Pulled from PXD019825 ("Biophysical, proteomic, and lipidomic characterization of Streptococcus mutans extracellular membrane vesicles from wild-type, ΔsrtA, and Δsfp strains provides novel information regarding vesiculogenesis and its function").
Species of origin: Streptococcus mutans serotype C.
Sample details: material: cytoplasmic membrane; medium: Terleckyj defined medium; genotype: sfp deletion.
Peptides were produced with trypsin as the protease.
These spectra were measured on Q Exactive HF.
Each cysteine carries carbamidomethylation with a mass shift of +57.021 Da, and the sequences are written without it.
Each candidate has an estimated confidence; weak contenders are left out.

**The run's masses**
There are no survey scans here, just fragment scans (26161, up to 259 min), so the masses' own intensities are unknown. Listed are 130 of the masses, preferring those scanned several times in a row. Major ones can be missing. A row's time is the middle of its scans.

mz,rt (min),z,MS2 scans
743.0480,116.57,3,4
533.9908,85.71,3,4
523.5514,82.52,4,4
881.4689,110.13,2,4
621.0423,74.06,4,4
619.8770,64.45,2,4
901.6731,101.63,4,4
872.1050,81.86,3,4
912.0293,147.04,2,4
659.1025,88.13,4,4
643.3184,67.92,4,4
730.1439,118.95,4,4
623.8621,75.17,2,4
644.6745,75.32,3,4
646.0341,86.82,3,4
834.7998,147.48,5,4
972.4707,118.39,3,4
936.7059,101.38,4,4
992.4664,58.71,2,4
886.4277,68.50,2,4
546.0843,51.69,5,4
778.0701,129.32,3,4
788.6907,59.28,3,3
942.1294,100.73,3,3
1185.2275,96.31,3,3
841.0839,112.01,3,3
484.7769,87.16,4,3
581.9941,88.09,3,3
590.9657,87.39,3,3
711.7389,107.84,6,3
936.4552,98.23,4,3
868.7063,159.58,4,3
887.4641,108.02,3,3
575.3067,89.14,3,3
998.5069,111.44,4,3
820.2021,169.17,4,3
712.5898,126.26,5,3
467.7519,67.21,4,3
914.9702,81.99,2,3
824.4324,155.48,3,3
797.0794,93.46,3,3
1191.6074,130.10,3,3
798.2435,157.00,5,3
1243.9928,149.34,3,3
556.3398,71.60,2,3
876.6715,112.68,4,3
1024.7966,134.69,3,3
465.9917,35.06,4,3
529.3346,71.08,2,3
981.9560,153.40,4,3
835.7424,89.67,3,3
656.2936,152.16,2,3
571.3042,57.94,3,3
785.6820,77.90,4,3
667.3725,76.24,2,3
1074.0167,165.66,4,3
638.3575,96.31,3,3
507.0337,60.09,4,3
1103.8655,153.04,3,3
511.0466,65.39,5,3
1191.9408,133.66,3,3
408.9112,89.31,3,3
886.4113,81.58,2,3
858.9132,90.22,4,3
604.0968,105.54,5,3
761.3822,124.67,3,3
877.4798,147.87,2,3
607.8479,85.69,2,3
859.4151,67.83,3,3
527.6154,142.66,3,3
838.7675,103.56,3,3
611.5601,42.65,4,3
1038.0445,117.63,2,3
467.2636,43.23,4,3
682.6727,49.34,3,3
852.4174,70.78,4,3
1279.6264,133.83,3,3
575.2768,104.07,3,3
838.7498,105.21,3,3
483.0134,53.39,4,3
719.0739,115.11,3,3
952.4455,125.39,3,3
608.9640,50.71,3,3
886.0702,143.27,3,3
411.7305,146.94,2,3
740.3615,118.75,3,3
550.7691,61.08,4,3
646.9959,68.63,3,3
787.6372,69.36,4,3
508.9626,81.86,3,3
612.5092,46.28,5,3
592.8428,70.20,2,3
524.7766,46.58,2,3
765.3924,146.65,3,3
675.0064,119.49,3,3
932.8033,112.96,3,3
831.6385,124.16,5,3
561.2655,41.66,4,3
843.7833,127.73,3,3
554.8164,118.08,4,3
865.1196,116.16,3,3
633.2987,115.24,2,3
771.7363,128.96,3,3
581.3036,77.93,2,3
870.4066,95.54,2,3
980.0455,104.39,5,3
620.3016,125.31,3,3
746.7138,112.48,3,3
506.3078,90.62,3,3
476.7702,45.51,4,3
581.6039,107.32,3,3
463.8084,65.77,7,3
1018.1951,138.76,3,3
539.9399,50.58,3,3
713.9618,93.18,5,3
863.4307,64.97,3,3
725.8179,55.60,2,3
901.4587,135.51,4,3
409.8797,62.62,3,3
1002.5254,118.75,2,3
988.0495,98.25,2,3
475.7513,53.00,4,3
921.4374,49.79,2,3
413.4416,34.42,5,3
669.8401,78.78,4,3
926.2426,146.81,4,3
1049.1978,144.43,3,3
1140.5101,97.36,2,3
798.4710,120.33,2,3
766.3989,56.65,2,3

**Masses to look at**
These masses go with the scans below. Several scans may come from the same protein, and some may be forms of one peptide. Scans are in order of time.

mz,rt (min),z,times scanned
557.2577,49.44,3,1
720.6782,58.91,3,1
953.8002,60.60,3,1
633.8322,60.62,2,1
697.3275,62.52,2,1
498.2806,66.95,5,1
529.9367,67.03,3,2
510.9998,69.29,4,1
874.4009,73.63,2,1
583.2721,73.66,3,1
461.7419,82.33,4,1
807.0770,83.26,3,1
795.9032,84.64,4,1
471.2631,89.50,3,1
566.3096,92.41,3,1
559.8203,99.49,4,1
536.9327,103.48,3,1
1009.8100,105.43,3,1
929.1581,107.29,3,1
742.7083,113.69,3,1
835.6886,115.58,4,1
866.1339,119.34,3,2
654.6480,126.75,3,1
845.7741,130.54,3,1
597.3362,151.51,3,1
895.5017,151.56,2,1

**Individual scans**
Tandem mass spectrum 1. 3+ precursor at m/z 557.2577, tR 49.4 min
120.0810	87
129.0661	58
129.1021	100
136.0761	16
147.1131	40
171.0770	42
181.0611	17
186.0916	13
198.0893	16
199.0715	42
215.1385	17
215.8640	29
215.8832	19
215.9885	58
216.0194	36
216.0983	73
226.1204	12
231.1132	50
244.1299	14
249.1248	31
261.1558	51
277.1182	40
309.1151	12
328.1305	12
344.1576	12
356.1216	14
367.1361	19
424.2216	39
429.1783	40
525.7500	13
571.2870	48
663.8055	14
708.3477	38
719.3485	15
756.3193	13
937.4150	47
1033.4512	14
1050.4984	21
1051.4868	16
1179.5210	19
Interpreted peaks: 129.1021 (y1-H2O), 120.0810 (immonium F), 216.0983 (b2), 261.1558 (y2), 571.2870 (y4), 937.4150 (y7), 199.0715 (b2-NH3), 277.1182 (internal-FE), 147.1131 (y1), 424.2216 (y3), 708.3477 (y5), 249.1248 (internal-FE-CO), 1050.4984 (y8), 367.1361 (internal-NDH), 136.0761 (immonium Y), 198.0893 (b2-H2O), 663.8055 (y10 2+), 244.1299 (y2-NH3), 525.7500 (y8 2+), 344.1576 (b3)
Best match: TNQFEINDHFYNK [almost certain]
Protein: Protein DltD (dlt4, Q7BU39)

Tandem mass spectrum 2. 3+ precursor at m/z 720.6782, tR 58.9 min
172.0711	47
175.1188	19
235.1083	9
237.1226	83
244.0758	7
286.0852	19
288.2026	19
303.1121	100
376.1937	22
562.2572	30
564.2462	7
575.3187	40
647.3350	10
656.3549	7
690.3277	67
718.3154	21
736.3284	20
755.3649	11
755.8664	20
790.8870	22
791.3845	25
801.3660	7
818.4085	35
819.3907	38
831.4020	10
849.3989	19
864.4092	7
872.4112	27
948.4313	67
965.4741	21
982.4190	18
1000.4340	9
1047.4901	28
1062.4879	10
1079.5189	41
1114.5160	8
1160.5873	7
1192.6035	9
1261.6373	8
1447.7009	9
Interpreted peaks: 237.1226 (a2), 948.4313 (y8), 575.3187 (y5), 819.3907 (y7), 1047.4901 (y9), 175.1188 (y1), 288.2026 (y2), 982.4190 (b9-H2O), 1000.4340 (b9), 1447.7009 (y13), 1261.6373 (y11), 1160.5873 (y10), 564.2462 (internal-PVDHD), 801.3660 (y7-H2O)
Best match: TYPVDHDATIVEEDGTEIR [highly likely] / NGMIYATDTLNFKQGEGGSR picked at isotope +1 [less likely]
Different peptides fit this precursor.
Protein: Eep protein-like protein (SMU_1784c, Q8DSJ8)

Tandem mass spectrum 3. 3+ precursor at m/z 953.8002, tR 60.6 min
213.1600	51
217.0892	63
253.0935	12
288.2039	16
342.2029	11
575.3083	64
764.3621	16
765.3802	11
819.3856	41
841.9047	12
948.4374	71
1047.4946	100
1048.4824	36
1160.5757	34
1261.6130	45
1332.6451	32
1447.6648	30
Relative to scan 2, the neutral mass is about 699.37 Da heavier. Recurring here: that scan's y2, y5, y7, y8, y9, y10 and y11.
Interpreted peaks: 1047.4946 (y9), 948.4374 (y8), 575.3083 (y5), 213.1600 (b2), 1261.6130 (y11), 819.3856 (y7), 1160.5757 (y10), 1332.6451 (y12), 1447.6648 (y13), 288.2039 (y2), 764.3621 (b13 2+), 841.9047 (b15-NH3 2+), 253.0935 (internal-DH), 342.2029 (b3)
Best match: VLEETKTYPVDHDATIVEEDGTEIR [highly likely]
Protein: Eep protein-like protein (SMU_1784c, Q8DSJ8)

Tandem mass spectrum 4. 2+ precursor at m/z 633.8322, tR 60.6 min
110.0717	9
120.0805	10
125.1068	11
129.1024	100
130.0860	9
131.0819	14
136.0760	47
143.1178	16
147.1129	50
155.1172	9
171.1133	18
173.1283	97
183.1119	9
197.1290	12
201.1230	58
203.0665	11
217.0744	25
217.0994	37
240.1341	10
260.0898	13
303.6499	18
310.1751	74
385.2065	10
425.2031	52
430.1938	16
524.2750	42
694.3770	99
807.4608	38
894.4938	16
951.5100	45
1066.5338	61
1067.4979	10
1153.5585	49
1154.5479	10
Interpreted peaks: 129.1024 (y1-H2O), 694.3770 (y6), 173.1283 (a2), 310.1751 (y2), 1066.5338 (y10), 201.1230 (b2), 425.2031 (y3), 147.1129 (y1), 136.0760 (immonium Y), 951.5100 (y9), 524.2750 (y4), 807.4608 (y7), 171.1133 (internal-LG), 143.1178 (internal-LG-CO), 894.4938 (y8), 260.0898 (internal-SDG), 203.0665 (internal-SD), 385.2065 (internal-GIVD), 183.1119 (b2-H2O), 130.0860 (y1-NH3)
Best match: LSDGSLGIVDYK [almost certain]
Protein: ATP-dependent helicase/deoxyribonuclease subunit B (rexB, Q8DT75)

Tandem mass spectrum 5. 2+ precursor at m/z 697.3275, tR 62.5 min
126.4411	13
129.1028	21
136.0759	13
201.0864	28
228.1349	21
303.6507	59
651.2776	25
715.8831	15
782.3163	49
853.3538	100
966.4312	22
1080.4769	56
Interpreted peaks: 853.3538 (y7), 1080.4769 (y9), 782.3163 (y6), 201.0864 (b2), 651.2776 (y5), 966.4312 (y8), 228.1349 (internal-IN)
Best match: EAINLAMSEEMR [almost certain]
Protein: Acetoin dehydrogenase (TPP-dependent), E1 component beta subunit (adhB, Q8DWD6)

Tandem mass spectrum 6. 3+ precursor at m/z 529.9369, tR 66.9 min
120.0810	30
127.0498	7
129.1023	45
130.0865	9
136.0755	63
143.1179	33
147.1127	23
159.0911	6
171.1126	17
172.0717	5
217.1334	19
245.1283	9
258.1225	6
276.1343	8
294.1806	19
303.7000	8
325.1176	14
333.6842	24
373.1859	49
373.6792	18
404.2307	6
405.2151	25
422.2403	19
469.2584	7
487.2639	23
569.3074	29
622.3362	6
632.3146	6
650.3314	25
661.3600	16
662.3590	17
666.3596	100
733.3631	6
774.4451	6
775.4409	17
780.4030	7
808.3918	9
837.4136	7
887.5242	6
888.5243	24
Interpreted peaks: 666.3596 (y5), 136.0755 (immonium Y), 373.1859 (internal-PFQ), 129.1023 (y1-H2O), 120.0810 (immonium F), 569.3074 (y4), 650.3314 (b5), 405.2151 (y3-NH3), 333.6842 (y5 2+), 487.2639 (b4), 147.1127 (y1), 294.1806 (y2), 422.2403 (y3), 217.1334 (internal-PF-CO), 245.1283 (internal-PF), 130.0865 (y1-NH3), 808.3918 (b7), 276.1343 (internal-FQ), 780.4030 (y6), 469.2584 (b4-H2O), 622.3362 (a5), 632.3146 (b5-H2O), 159.0911 (immonium W), 258.1225 (internal-WA), 733.3631 (b6-H2O), 404.2307 (y3-H2O), 172.0717 (internal-GN)
Best match: KWATYTGNPFQFK [almost certain]
Protein: Protein DltD (dlt4, Q7BU39)

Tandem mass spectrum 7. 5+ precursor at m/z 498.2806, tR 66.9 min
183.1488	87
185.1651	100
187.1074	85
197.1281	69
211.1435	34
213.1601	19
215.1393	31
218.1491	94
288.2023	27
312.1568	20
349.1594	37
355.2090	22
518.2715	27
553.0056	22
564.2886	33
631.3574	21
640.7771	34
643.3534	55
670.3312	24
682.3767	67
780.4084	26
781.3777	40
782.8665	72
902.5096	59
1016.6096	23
Interpreted peaks: 218.1491 (y2), 682.3767 (y12 2+), 902.5096 (y8), 781.3777 (b7-H2O), 349.1594 (internal-PNH), 215.1393 (a2), 518.2715 (y4), 355.2090 (y3), 631.3574 (y5)
Best match: ELQKGNEIVLPNHLGTLLYHAK [highly likely]
Protein: CRISPR-associated endonuclease Cas9 (cas9, Q8DTE3)

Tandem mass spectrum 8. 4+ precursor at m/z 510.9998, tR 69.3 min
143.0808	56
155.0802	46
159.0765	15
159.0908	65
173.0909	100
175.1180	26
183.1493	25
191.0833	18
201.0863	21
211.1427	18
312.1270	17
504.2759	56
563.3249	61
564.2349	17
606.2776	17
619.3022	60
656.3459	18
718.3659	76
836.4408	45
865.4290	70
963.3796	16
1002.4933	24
Interpreted peaks: 173.0909 (a2), 718.3659 (y6), 865.4290 (y7), 619.3022 (y5), 504.2759 (y4), 175.1180 (y1), 183.1493 (internal-PL-CO), 1002.4933 (y8), 201.0863 (b2), 211.1427 (internal-PL), 656.3459 (y11 2+), 312.1270 (internal-SSH)
Best match: AESMSSHPLVHFVDSLER [highly likely]
Protein: ATP-dependent helicase/deoxyribonuclease subunit B (rexB, Q8DT75)

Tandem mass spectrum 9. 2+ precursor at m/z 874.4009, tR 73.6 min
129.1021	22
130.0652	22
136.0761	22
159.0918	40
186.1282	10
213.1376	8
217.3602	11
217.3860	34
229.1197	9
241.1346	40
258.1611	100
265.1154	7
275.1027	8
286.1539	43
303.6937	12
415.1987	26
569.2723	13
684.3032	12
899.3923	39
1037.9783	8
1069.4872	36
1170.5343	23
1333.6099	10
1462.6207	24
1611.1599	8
Interpreted peaks: 258.1611 (a2), 286.1539 (b2), 159.0918 (immonium W), 899.3923 (y7), 1069.4872 (y9), 415.1987 (b3), 1170.5343 (y10), 129.1021 (y1-H2O), 136.0761 (immonium Y), 569.2723 (y4), 684.3032 (y5), 1333.6099 (y11), 229.1197 (internal-VE), 265.1154 (internal-YT)
Best match: WVEYTGLSQDMYQK [almost certain]
Protein: Protein DltD (dlt4, Q7BU39)

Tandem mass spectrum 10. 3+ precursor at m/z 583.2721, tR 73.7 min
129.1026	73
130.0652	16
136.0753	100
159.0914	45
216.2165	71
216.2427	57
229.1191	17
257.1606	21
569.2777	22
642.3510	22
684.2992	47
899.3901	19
Same neutral mass as scan 9, in a different charge state and at about the same time. Recurring here: that scan's y4, y5 and y7.
Interpreted peaks: 136.0753 (immonium Y), 129.1026 (y1-H2O), 684.2992 (y5), 159.0914 (immonium W), 569.2777 (y4), 257.1606 (y2-H2O), 899.3901 (y7), 229.1191 (internal-VE)
Best match: WVEYTGLSQDMYQK [about even]
Protein: Protein DltD (dlt4, Q7BU39), if the peptide is right

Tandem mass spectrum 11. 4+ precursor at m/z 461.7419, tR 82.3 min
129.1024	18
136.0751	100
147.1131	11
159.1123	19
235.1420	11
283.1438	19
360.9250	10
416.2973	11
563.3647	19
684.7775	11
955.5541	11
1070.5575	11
Interpreted peaks: 136.0751 (immonium Y), 563.3647 (y4), 283.1438 (a2), 416.2973 (y3), 955.5541 (y8), 1070.5575 (y9)
Best match: FYVNLHDGSTFFLKR [highly likely]
Protein: LURP-one-related family protein (SMU_649, Q8DV58)

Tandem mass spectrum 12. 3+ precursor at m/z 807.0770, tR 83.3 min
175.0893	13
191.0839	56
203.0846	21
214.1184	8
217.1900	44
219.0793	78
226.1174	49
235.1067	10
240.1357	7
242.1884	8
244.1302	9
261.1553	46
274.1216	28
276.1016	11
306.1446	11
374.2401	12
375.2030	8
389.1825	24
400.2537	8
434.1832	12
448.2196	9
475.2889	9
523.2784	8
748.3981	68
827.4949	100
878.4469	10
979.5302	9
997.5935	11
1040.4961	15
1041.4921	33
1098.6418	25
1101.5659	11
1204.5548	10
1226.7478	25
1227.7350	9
Interpreted peaks: 827.4949 (y8), 219.0793 (b2), 191.0839 (a2), 261.1553 (y2), 1226.7478 (y12), 1098.6418 (y11), 374.2401 (y3), 276.1016 (b3), 997.5935 (y10), 475.2889 (y4), 979.5302 (y19 2+), 244.1302 (y2-NH3), 242.1884 (internal-IK), 400.2537 (internal-IKTG), 240.1357 (internal-PAA)
Best match: M[+15.9949]AGWGEDTSEIKTGIPAALTLNK [highly likely]
Protein: Eep protein-like protein (SMU_1784c, Q8DSJ8)

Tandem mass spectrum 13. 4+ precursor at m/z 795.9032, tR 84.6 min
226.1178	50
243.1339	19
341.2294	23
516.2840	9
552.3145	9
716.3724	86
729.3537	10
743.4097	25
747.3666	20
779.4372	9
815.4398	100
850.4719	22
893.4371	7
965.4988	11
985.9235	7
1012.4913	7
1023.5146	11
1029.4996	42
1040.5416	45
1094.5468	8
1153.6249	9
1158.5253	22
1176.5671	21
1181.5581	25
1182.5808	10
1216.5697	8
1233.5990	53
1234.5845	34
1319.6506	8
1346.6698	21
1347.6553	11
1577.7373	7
Interpreted peaks: none
Best match: not identified

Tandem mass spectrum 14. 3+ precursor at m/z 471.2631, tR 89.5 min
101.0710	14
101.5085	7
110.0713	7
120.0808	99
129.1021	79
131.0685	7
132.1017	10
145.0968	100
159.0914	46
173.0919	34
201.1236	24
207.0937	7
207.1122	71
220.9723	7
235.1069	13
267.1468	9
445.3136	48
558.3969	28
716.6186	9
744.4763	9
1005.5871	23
Interpreted peaks: 145.0968 (a2), 120.0808 (immonium F), 129.1021 (y1-H2O), 207.1122 (internal-SF-CO), 445.3136 (y4), 159.0914 (immonium W), 173.0919 (b2), 558.3969 (y5), 1005.5871 (y8), 235.1069 (internal-SF), 744.4763 (y6)
Best match: TASFFNWLGLKK [highly likely]
Protein: CPBP family intramembrane metalloprotease (IGS65_004150, A0AAX1K4M6)

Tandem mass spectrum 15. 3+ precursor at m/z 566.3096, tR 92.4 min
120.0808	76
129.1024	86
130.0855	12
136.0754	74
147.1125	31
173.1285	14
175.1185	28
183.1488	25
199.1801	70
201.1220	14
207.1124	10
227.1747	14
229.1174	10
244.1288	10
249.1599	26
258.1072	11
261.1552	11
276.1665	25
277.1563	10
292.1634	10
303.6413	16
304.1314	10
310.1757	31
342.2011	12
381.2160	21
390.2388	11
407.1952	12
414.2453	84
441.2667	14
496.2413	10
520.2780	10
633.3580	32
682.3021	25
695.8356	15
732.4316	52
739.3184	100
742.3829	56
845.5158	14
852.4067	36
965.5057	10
Interpreted peaks: 739.3184 (y7), 129.1024 (y1-H2O), 136.0754 (immonium Y), 199.1801 (internal-IL-CO), 732.4316 (b6), 852.4067 (y8), 633.3580 (b5), 310.1757 (y2), 147.1125 (y1), 682.3021 (y6), 381.2160 (y3), 845.5158 (b7), 201.1220 (internal-DI-CO), 227.1747 (internal-IL), 130.0855 (y1-NH3), 342.2011 (internal-DIL), 407.1952 (b3), 258.1072 (internal-ADA), 229.1174 (internal-DI), 520.2780 (b4), 965.5057 (y9), 244.1288 (internal-KD), 496.2413 (y4), 292.1634 (b2)
Best match: YKDILVLLGDADAYK [almost certain]
Protein: ATP-dependent helicase/deoxyribonuclease subunit B (rexB, Q8DT75)

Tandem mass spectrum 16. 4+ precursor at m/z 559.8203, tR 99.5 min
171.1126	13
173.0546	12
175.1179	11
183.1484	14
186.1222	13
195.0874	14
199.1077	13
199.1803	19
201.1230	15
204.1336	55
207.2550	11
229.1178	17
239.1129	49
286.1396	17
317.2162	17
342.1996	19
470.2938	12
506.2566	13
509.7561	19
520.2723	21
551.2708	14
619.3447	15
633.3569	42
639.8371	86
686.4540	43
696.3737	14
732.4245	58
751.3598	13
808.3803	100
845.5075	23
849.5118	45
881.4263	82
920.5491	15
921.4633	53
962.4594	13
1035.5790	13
Compared with scan 15, the neutral mass is about 539.35 Da heavier. The peaks in common include scan 15's b4, b5, b6 and b7. Shifted by that mass: scan 15's y1 to 686.4540 (y6 here), y2 to 849.5118 (y7 here), y3 to 920.5491 (y8 here), y4 to 1035.5790 (y9 here).
Interpreted peaks: 639.8371 (y12 2+), 732.4245 (b6), 204.1336 (y2), 849.5118 (y7), 686.4540 (y6), 633.3569 (b5), 845.5075 (b7), 520.2723 (b4), 342.1996 (internal-DIL), 317.2162 (y3), 229.1178 (internal-DI), 286.1396 (internal-LGD), 201.1230 (internal-DI-CO), 920.5491 (y8), 696.3737 (y13 2+), 186.1222 (y2-H2O), 1035.5790 (y9), 171.1126 (internal-LG), 173.0546 (internal-GD), 470.2938 (internal-KDIL)
Best match: YKDILVLLGDADAYKLQIGK [almost certain]
Protein: ATP-dependent helicase/deoxyribonuclease subunit B (rexB, Q8DT75)

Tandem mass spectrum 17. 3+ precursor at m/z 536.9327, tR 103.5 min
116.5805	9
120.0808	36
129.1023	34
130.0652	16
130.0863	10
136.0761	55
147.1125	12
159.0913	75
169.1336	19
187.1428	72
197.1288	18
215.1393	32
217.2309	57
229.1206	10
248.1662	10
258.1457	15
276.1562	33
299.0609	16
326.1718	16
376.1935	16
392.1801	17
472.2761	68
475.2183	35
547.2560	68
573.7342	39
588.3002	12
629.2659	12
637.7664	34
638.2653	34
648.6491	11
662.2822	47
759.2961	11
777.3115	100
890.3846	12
Interpreted peaks: 777.3115 (y7), 187.1428 (a2), 547.2560 (y5), 136.0761 (immonium Y), 662.2822 (y6), 215.1393 (b2), 197.1288 (b2-H2O), 392.1801 (internal-LDY), 376.1935 (y3), 588.3002 (b5-H2O), 890.3846 (y8), 759.2961 (y7-H2O)
Best match: TILDYLIDDGNSNR [highly likely]
Protein: CRISPR-associated endonuclease Cas9 (cas9, Q8DTE3)

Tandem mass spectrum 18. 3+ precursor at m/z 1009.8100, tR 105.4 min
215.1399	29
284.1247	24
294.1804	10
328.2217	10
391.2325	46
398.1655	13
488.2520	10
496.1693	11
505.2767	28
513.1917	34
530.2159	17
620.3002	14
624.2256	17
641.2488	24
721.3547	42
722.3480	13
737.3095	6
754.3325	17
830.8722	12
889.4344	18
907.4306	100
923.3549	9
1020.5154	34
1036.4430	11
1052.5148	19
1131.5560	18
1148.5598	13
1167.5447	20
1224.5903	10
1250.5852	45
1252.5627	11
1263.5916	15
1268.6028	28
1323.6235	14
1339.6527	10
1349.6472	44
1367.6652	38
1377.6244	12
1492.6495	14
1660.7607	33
Interpreted peaks: 907.4306 (y7), 391.2325 (y3), 1250.5852 (b10-H2O), 1349.6472 (b11-H2O), 721.3547 (y6), 1367.6652 (b11), 1020.5154 (y8), 513.1917 (internal-PADND), 1660.7607 (y14), 215.1399 (b2), 505.2767 (y4), 1268.6028 (b10), 641.2488 (internal-PADNDQ), 284.1247 (internal-PAD), 1167.5447 (b9), 1052.5148 (b8), 889.4344 (y7-H2O), 1131.5560 (y9-NH3), 1263.5916 (y10), 620.3002 (y5), 1492.6495 (y12), 398.1655 (internal-PADN), 1148.5598 (y9), 1377.6244 (y11), 830.8722 (y14 2+), 488.2520 (y4-NH3), 294.1804 (y2), 328.2217 (b3)
Best match: TIIFYNHYDTVPADNDQIWTDNPFK [almost certain]
Protein: M20/M25/M40 family metallo-hydrolase (IGS65_008925, A0AAX1K211)

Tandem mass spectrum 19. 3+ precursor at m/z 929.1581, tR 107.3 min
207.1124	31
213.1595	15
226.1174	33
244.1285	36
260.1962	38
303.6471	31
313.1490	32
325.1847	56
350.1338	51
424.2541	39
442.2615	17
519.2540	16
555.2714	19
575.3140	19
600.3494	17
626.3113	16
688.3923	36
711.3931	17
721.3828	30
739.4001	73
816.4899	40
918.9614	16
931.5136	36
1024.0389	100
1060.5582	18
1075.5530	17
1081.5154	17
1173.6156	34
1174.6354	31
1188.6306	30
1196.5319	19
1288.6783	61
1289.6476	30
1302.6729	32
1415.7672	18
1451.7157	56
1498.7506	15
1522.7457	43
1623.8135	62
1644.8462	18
Interpreted peaks: 1024.0389 (y18 2+), 739.4001 (b7), 1623.8135 (y14), 1288.6783 (y11), 325.1847 (internal-PIN), 1451.7157 (y12), 350.1338 (internal-AYD), 1522.7457 (y13), 816.4899 (y7), 424.2541 (internal-PINV), 931.5136 (y8), 244.1285 (internal-DK), 688.3923 (y6), 721.3828 (b7-H2O), 575.3140 (y5), 555.2714 (b5), 1060.5582 (y9), 918.9614 (y16 2+), 626.3113 (b6)
Best match: [-17.0265]-QVDKTALPINVTAYDLEDKLEITGR [almost certain]
Protein: Eep protein-like protein (SMU_1784c, Q8DSJ8)

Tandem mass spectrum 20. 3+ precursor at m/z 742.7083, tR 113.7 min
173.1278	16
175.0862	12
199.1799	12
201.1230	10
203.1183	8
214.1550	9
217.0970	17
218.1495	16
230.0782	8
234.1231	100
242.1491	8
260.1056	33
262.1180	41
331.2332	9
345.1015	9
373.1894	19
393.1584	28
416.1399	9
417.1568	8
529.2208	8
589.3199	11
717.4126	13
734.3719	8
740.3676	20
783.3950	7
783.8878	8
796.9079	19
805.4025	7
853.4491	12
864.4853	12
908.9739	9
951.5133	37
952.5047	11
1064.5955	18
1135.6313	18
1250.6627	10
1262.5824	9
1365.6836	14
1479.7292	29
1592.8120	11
Interpreted peaks: 234.1231 (a2), 262.1180 (b2), 951.5133 (y8), 260.1056 (internal-MQ), 1479.7292 (y13), 393.1584 (b3), 740.3676 (y13 2+), 373.1894 (internal-MQL), 796.9079 (y14 2+), 1064.5955 (y9), 1135.6313 (y10), 218.1495 (y2), 1365.6836 (y12), 717.4126 (y6), 864.4853 (y7), 853.4491 (y15 2+), 1592.8120 (y14), 589.3199 (y5), 1250.6627 (y11), 201.1230 (y2-NH3), 908.9739 (y16-NH3 2+), 214.1550 (internal-QL-CO), 345.1015 (internal-NDD), 331.2332 (y3), 416.1399 (internal-NDDA), 242.1491 (internal-QL), 230.0782 (internal-ND)
Best match: NFMQLINDDALSFKEEIAK [almost certain]
Protein: CRISPR-associated endonuclease Cas9 (cas9, Q8DTE3)

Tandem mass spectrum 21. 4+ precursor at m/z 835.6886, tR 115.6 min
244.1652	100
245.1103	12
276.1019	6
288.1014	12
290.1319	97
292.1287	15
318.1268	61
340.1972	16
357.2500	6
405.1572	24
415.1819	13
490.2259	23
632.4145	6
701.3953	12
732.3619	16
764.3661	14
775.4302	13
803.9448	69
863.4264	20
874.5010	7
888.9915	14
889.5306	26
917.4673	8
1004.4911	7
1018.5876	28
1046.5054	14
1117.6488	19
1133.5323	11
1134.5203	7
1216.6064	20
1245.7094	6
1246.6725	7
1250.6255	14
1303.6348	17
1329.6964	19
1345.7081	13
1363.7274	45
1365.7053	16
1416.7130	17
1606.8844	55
Interpreted peaks: 244.1652 (y2), 290.1319 (a2), 803.9448 (y14 2+), 318.1268 (b2), 1606.8844 (y14), 1018.5876 (y9), 405.1572 (b3), 490.2259 (internal-PTYQ), 1117.6488 (y10), 1303.6348 (b12-H2O), 340.1972 (y9 3+), 292.1287 (internal-YQ), 888.9915 (y16 2+), 415.1819 (internal-DELG), 357.2500 (y3), 1245.7094 (y11), 632.4145 (y5)
Best match: MWSPGGKFTITDELGIPTYQVEGSIFKIPK [highly likely]
Protein: LURP-one-related family protein (SMU_649, Q8DV58)

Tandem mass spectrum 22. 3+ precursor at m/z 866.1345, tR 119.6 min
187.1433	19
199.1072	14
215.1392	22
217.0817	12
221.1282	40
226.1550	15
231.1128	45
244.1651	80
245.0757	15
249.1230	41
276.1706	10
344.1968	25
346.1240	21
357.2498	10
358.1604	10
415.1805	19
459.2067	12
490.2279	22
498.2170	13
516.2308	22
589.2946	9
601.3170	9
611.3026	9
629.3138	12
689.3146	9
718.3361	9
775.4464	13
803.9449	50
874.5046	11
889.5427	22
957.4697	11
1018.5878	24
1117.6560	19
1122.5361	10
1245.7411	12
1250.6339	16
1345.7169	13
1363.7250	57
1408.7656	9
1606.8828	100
Against scan 21, the neutral mass is about 743.34 Da lighter. The peaks in common include scan 21's y2, y3, y9, y10, y14 and y14 2+.
Interpreted peaks: 1606.8828 (y14), 244.1651 (y2), 803.9449 (y14 2+), 231.1128 (b2-H2O), 249.1230 (b2), 221.1282 (a2), 344.1968 (b3-H2O), 1018.5878 (y9), 215.1392 (internal-TI), 889.5427 (y8), 490.2279 (internal-PTYQ), 346.1240 (internal-TDE), 187.1433 (internal-TI-CO), 1117.6560 (y10), 415.1805 (internal-DELG), 245.0757 (internal-DE), 226.1550 (y2-H2O), 199.1072 (internal-PT), 217.0817 (internal-TD), 459.2067 (internal-ITDE), 276.1706 (internal-FK), 357.2498 (y3), 358.1604 (internal-DEL), 1408.7656 (y12), 718.3361 (internal-PTYQVE), 589.2946 (internal-PTYQV), 689.3146 (b6-H2O)
Best match: FTITDELGIPTYQVEGSIFKIPK [highly likely]
Protein: LURP-one-related family protein (SMU_649, Q8DV58)

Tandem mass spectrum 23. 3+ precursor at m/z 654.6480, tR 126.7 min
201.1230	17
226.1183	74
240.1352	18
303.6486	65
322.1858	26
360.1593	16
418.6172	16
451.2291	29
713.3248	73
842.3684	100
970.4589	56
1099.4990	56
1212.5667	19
Interpreted peaks: 842.3684 (y6), 226.1183 (y3 2+), 713.3248 (y5), 1099.4990 (y8), 970.4589 (y7), 451.2291 (y3), 322.1858 (y2), 360.1593 (internal-LMD)
Best match: DKLMDFLEKEFDEFR [almost certain]
Protein: CRISPR-associated endonuclease Cas9 (cas9, Q8DTE3)

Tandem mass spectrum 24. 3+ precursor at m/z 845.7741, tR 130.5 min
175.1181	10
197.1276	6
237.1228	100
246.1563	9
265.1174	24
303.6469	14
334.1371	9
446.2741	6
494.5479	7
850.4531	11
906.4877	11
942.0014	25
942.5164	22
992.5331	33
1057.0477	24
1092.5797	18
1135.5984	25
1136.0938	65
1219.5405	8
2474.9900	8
Interpreted peaks: none
Best match: no reliable match

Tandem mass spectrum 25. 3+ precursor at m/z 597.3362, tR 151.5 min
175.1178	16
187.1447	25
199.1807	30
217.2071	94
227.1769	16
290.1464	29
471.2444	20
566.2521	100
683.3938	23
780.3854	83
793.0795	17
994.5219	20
Interpreted peaks: 566.2521 (y4), 780.3854 (y6), 199.1807 (a2), 290.1464 (y2), 683.3938 (b6), 994.5219 (y8), 471.2444 (b4), 175.1178 (y1), 227.1769 (b2)
Best match: ILEDIVLTLTLFEDR [almost certain]
Protein: CRISPR-associated endonuclease Cas9 (cas9, Q8DTE3)

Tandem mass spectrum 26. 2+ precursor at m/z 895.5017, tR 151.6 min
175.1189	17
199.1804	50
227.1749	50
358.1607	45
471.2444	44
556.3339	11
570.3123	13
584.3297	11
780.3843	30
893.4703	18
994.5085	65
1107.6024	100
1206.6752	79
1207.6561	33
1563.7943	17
The same neutral mass as scan 25, at another charge and at about the same time. Recurring here: that scan's b2, b4, y1 and y6.
Interpreted peaks: 1107.6024 (y9), 1206.6752 (y10), 227.1749 (b2), 199.1804 (a2), 358.1607 (internal-LED), 471.2444 (b4), 780.3843 (y6), 893.4703 (y7), 175.1189 (y1), 584.3297 (b5), 556.3339 (a5)
Best match: ILEDIVLTLTLFEDR [almost certain]
Protein: CRISPR-associated endonuclease Cas9 (cas9, Q8DTE3)

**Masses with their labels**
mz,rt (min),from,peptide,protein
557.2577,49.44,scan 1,TNQFEINDHFYNK,dlt4
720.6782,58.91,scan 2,TYPVDHDATIVEEDGTEIR,Eep protein-like protein (Q8DSJ8)
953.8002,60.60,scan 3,VLEETKTYPVDHDATIVEEDGTEIR,Eep protein-like protein (Q8DSJ8)
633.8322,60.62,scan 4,LSDGSLGIVDYK,rexB
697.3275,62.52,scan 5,EAINLAMSEEMR,adhB
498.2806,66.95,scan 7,ELQKGNEIVLPNHLGTLLYHAK,cas9
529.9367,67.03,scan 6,KWATYTGNPFQFK,dlt4
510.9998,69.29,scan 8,AESMSSHPLVHFVDSLER,rexB
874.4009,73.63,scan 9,WVEYTGLSQDMYQK,dlt4
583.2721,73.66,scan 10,WVEYTGLSQDMYQK (uncertain),"dlt4, if the peptide is right"
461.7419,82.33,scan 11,FYVNLHDGSTFFLKR,LURP-one-related family protein (Q8DV58)
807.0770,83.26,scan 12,M[+15.9949]AGWGEDTSEIKTGIPAALTLNK,Eep protein-like protein (Q8DSJ8)
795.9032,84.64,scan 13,not assigned,-
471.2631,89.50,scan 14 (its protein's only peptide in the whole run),TASFFNWLGLKK,CPBP family intramembrane metalloprotease (A0AAX1K4M6) (rests on one peptide)
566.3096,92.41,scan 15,YKDILVLLGDADAYK,rexB
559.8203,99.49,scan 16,YKDILVLLGDADAYKLQIGK,rexB
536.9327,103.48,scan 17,TILDYLIDDGNSNR,cas9
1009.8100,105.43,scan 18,TIIFYNHYDTVPADNDQIWTDNPFK,M20/M25/M40 family metallo-hydrolase (A0AAX1K211)
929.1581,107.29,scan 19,[-17.0265]-QVDKTALPINVTAYDLEDKLEITGR,Eep protein-like protein (Q8DSJ8)
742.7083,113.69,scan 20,NFMQLINDDALSFKEEIAK,cas9
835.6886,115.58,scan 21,MWSPGGKFTITDELGIPTYQVEGSIFKIPK,LURP-one-related family protein (Q8DV58)
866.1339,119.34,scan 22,FTITDELGIPTYQVEGSIFKIPK,LURP-one-related family protein (Q8DV58)
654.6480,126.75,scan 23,DKLMDFLEKEFDEFR,cas9
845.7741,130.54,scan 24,not assigned,-
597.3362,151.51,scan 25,ILEDIVLTLTLFEDR,cas9
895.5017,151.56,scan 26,ILEDIVLTLTLFEDR,cas9

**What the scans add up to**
- Scans 1, 6 and 9: 3 peptides of Protein DltD (dlt4, Q7BU39). These scans cover residues 261-273, 325-338 and 409-421 of its 421 residues. Scan 10 may belong here too.
- Scans 2, 3, 12 and 19: 4 peptides of Eep protein-like protein (SMU_1784c, Q8DSJ8). These scans cover residues 68-90 and 103-152 of its 419 residues.
- Scans 4, 8, 15 and 16: 4 peptides of ATP-dependent helicase/deoxyribonuclease subunit B (rexB, Q8DT75). These scans cover residues 325-344, 358-375 and 883-894 of its 1080 residues.
- Scans 7, 17, 20, 23, 25 and 26: 5 peptides of CRISPR-associated endonuclease Cas9 (cas9, Q8DTE3). These scans cover residues 561-575, 616-630, 679-711 and 1201-1222 of its 1345 residues.
- Scans 11, 21 and 22: 3 peptides of LURP-one-related family protein (SMU_649, Q8DV58). These scans cover residues 10-39 and 65-79 of its 166 residues.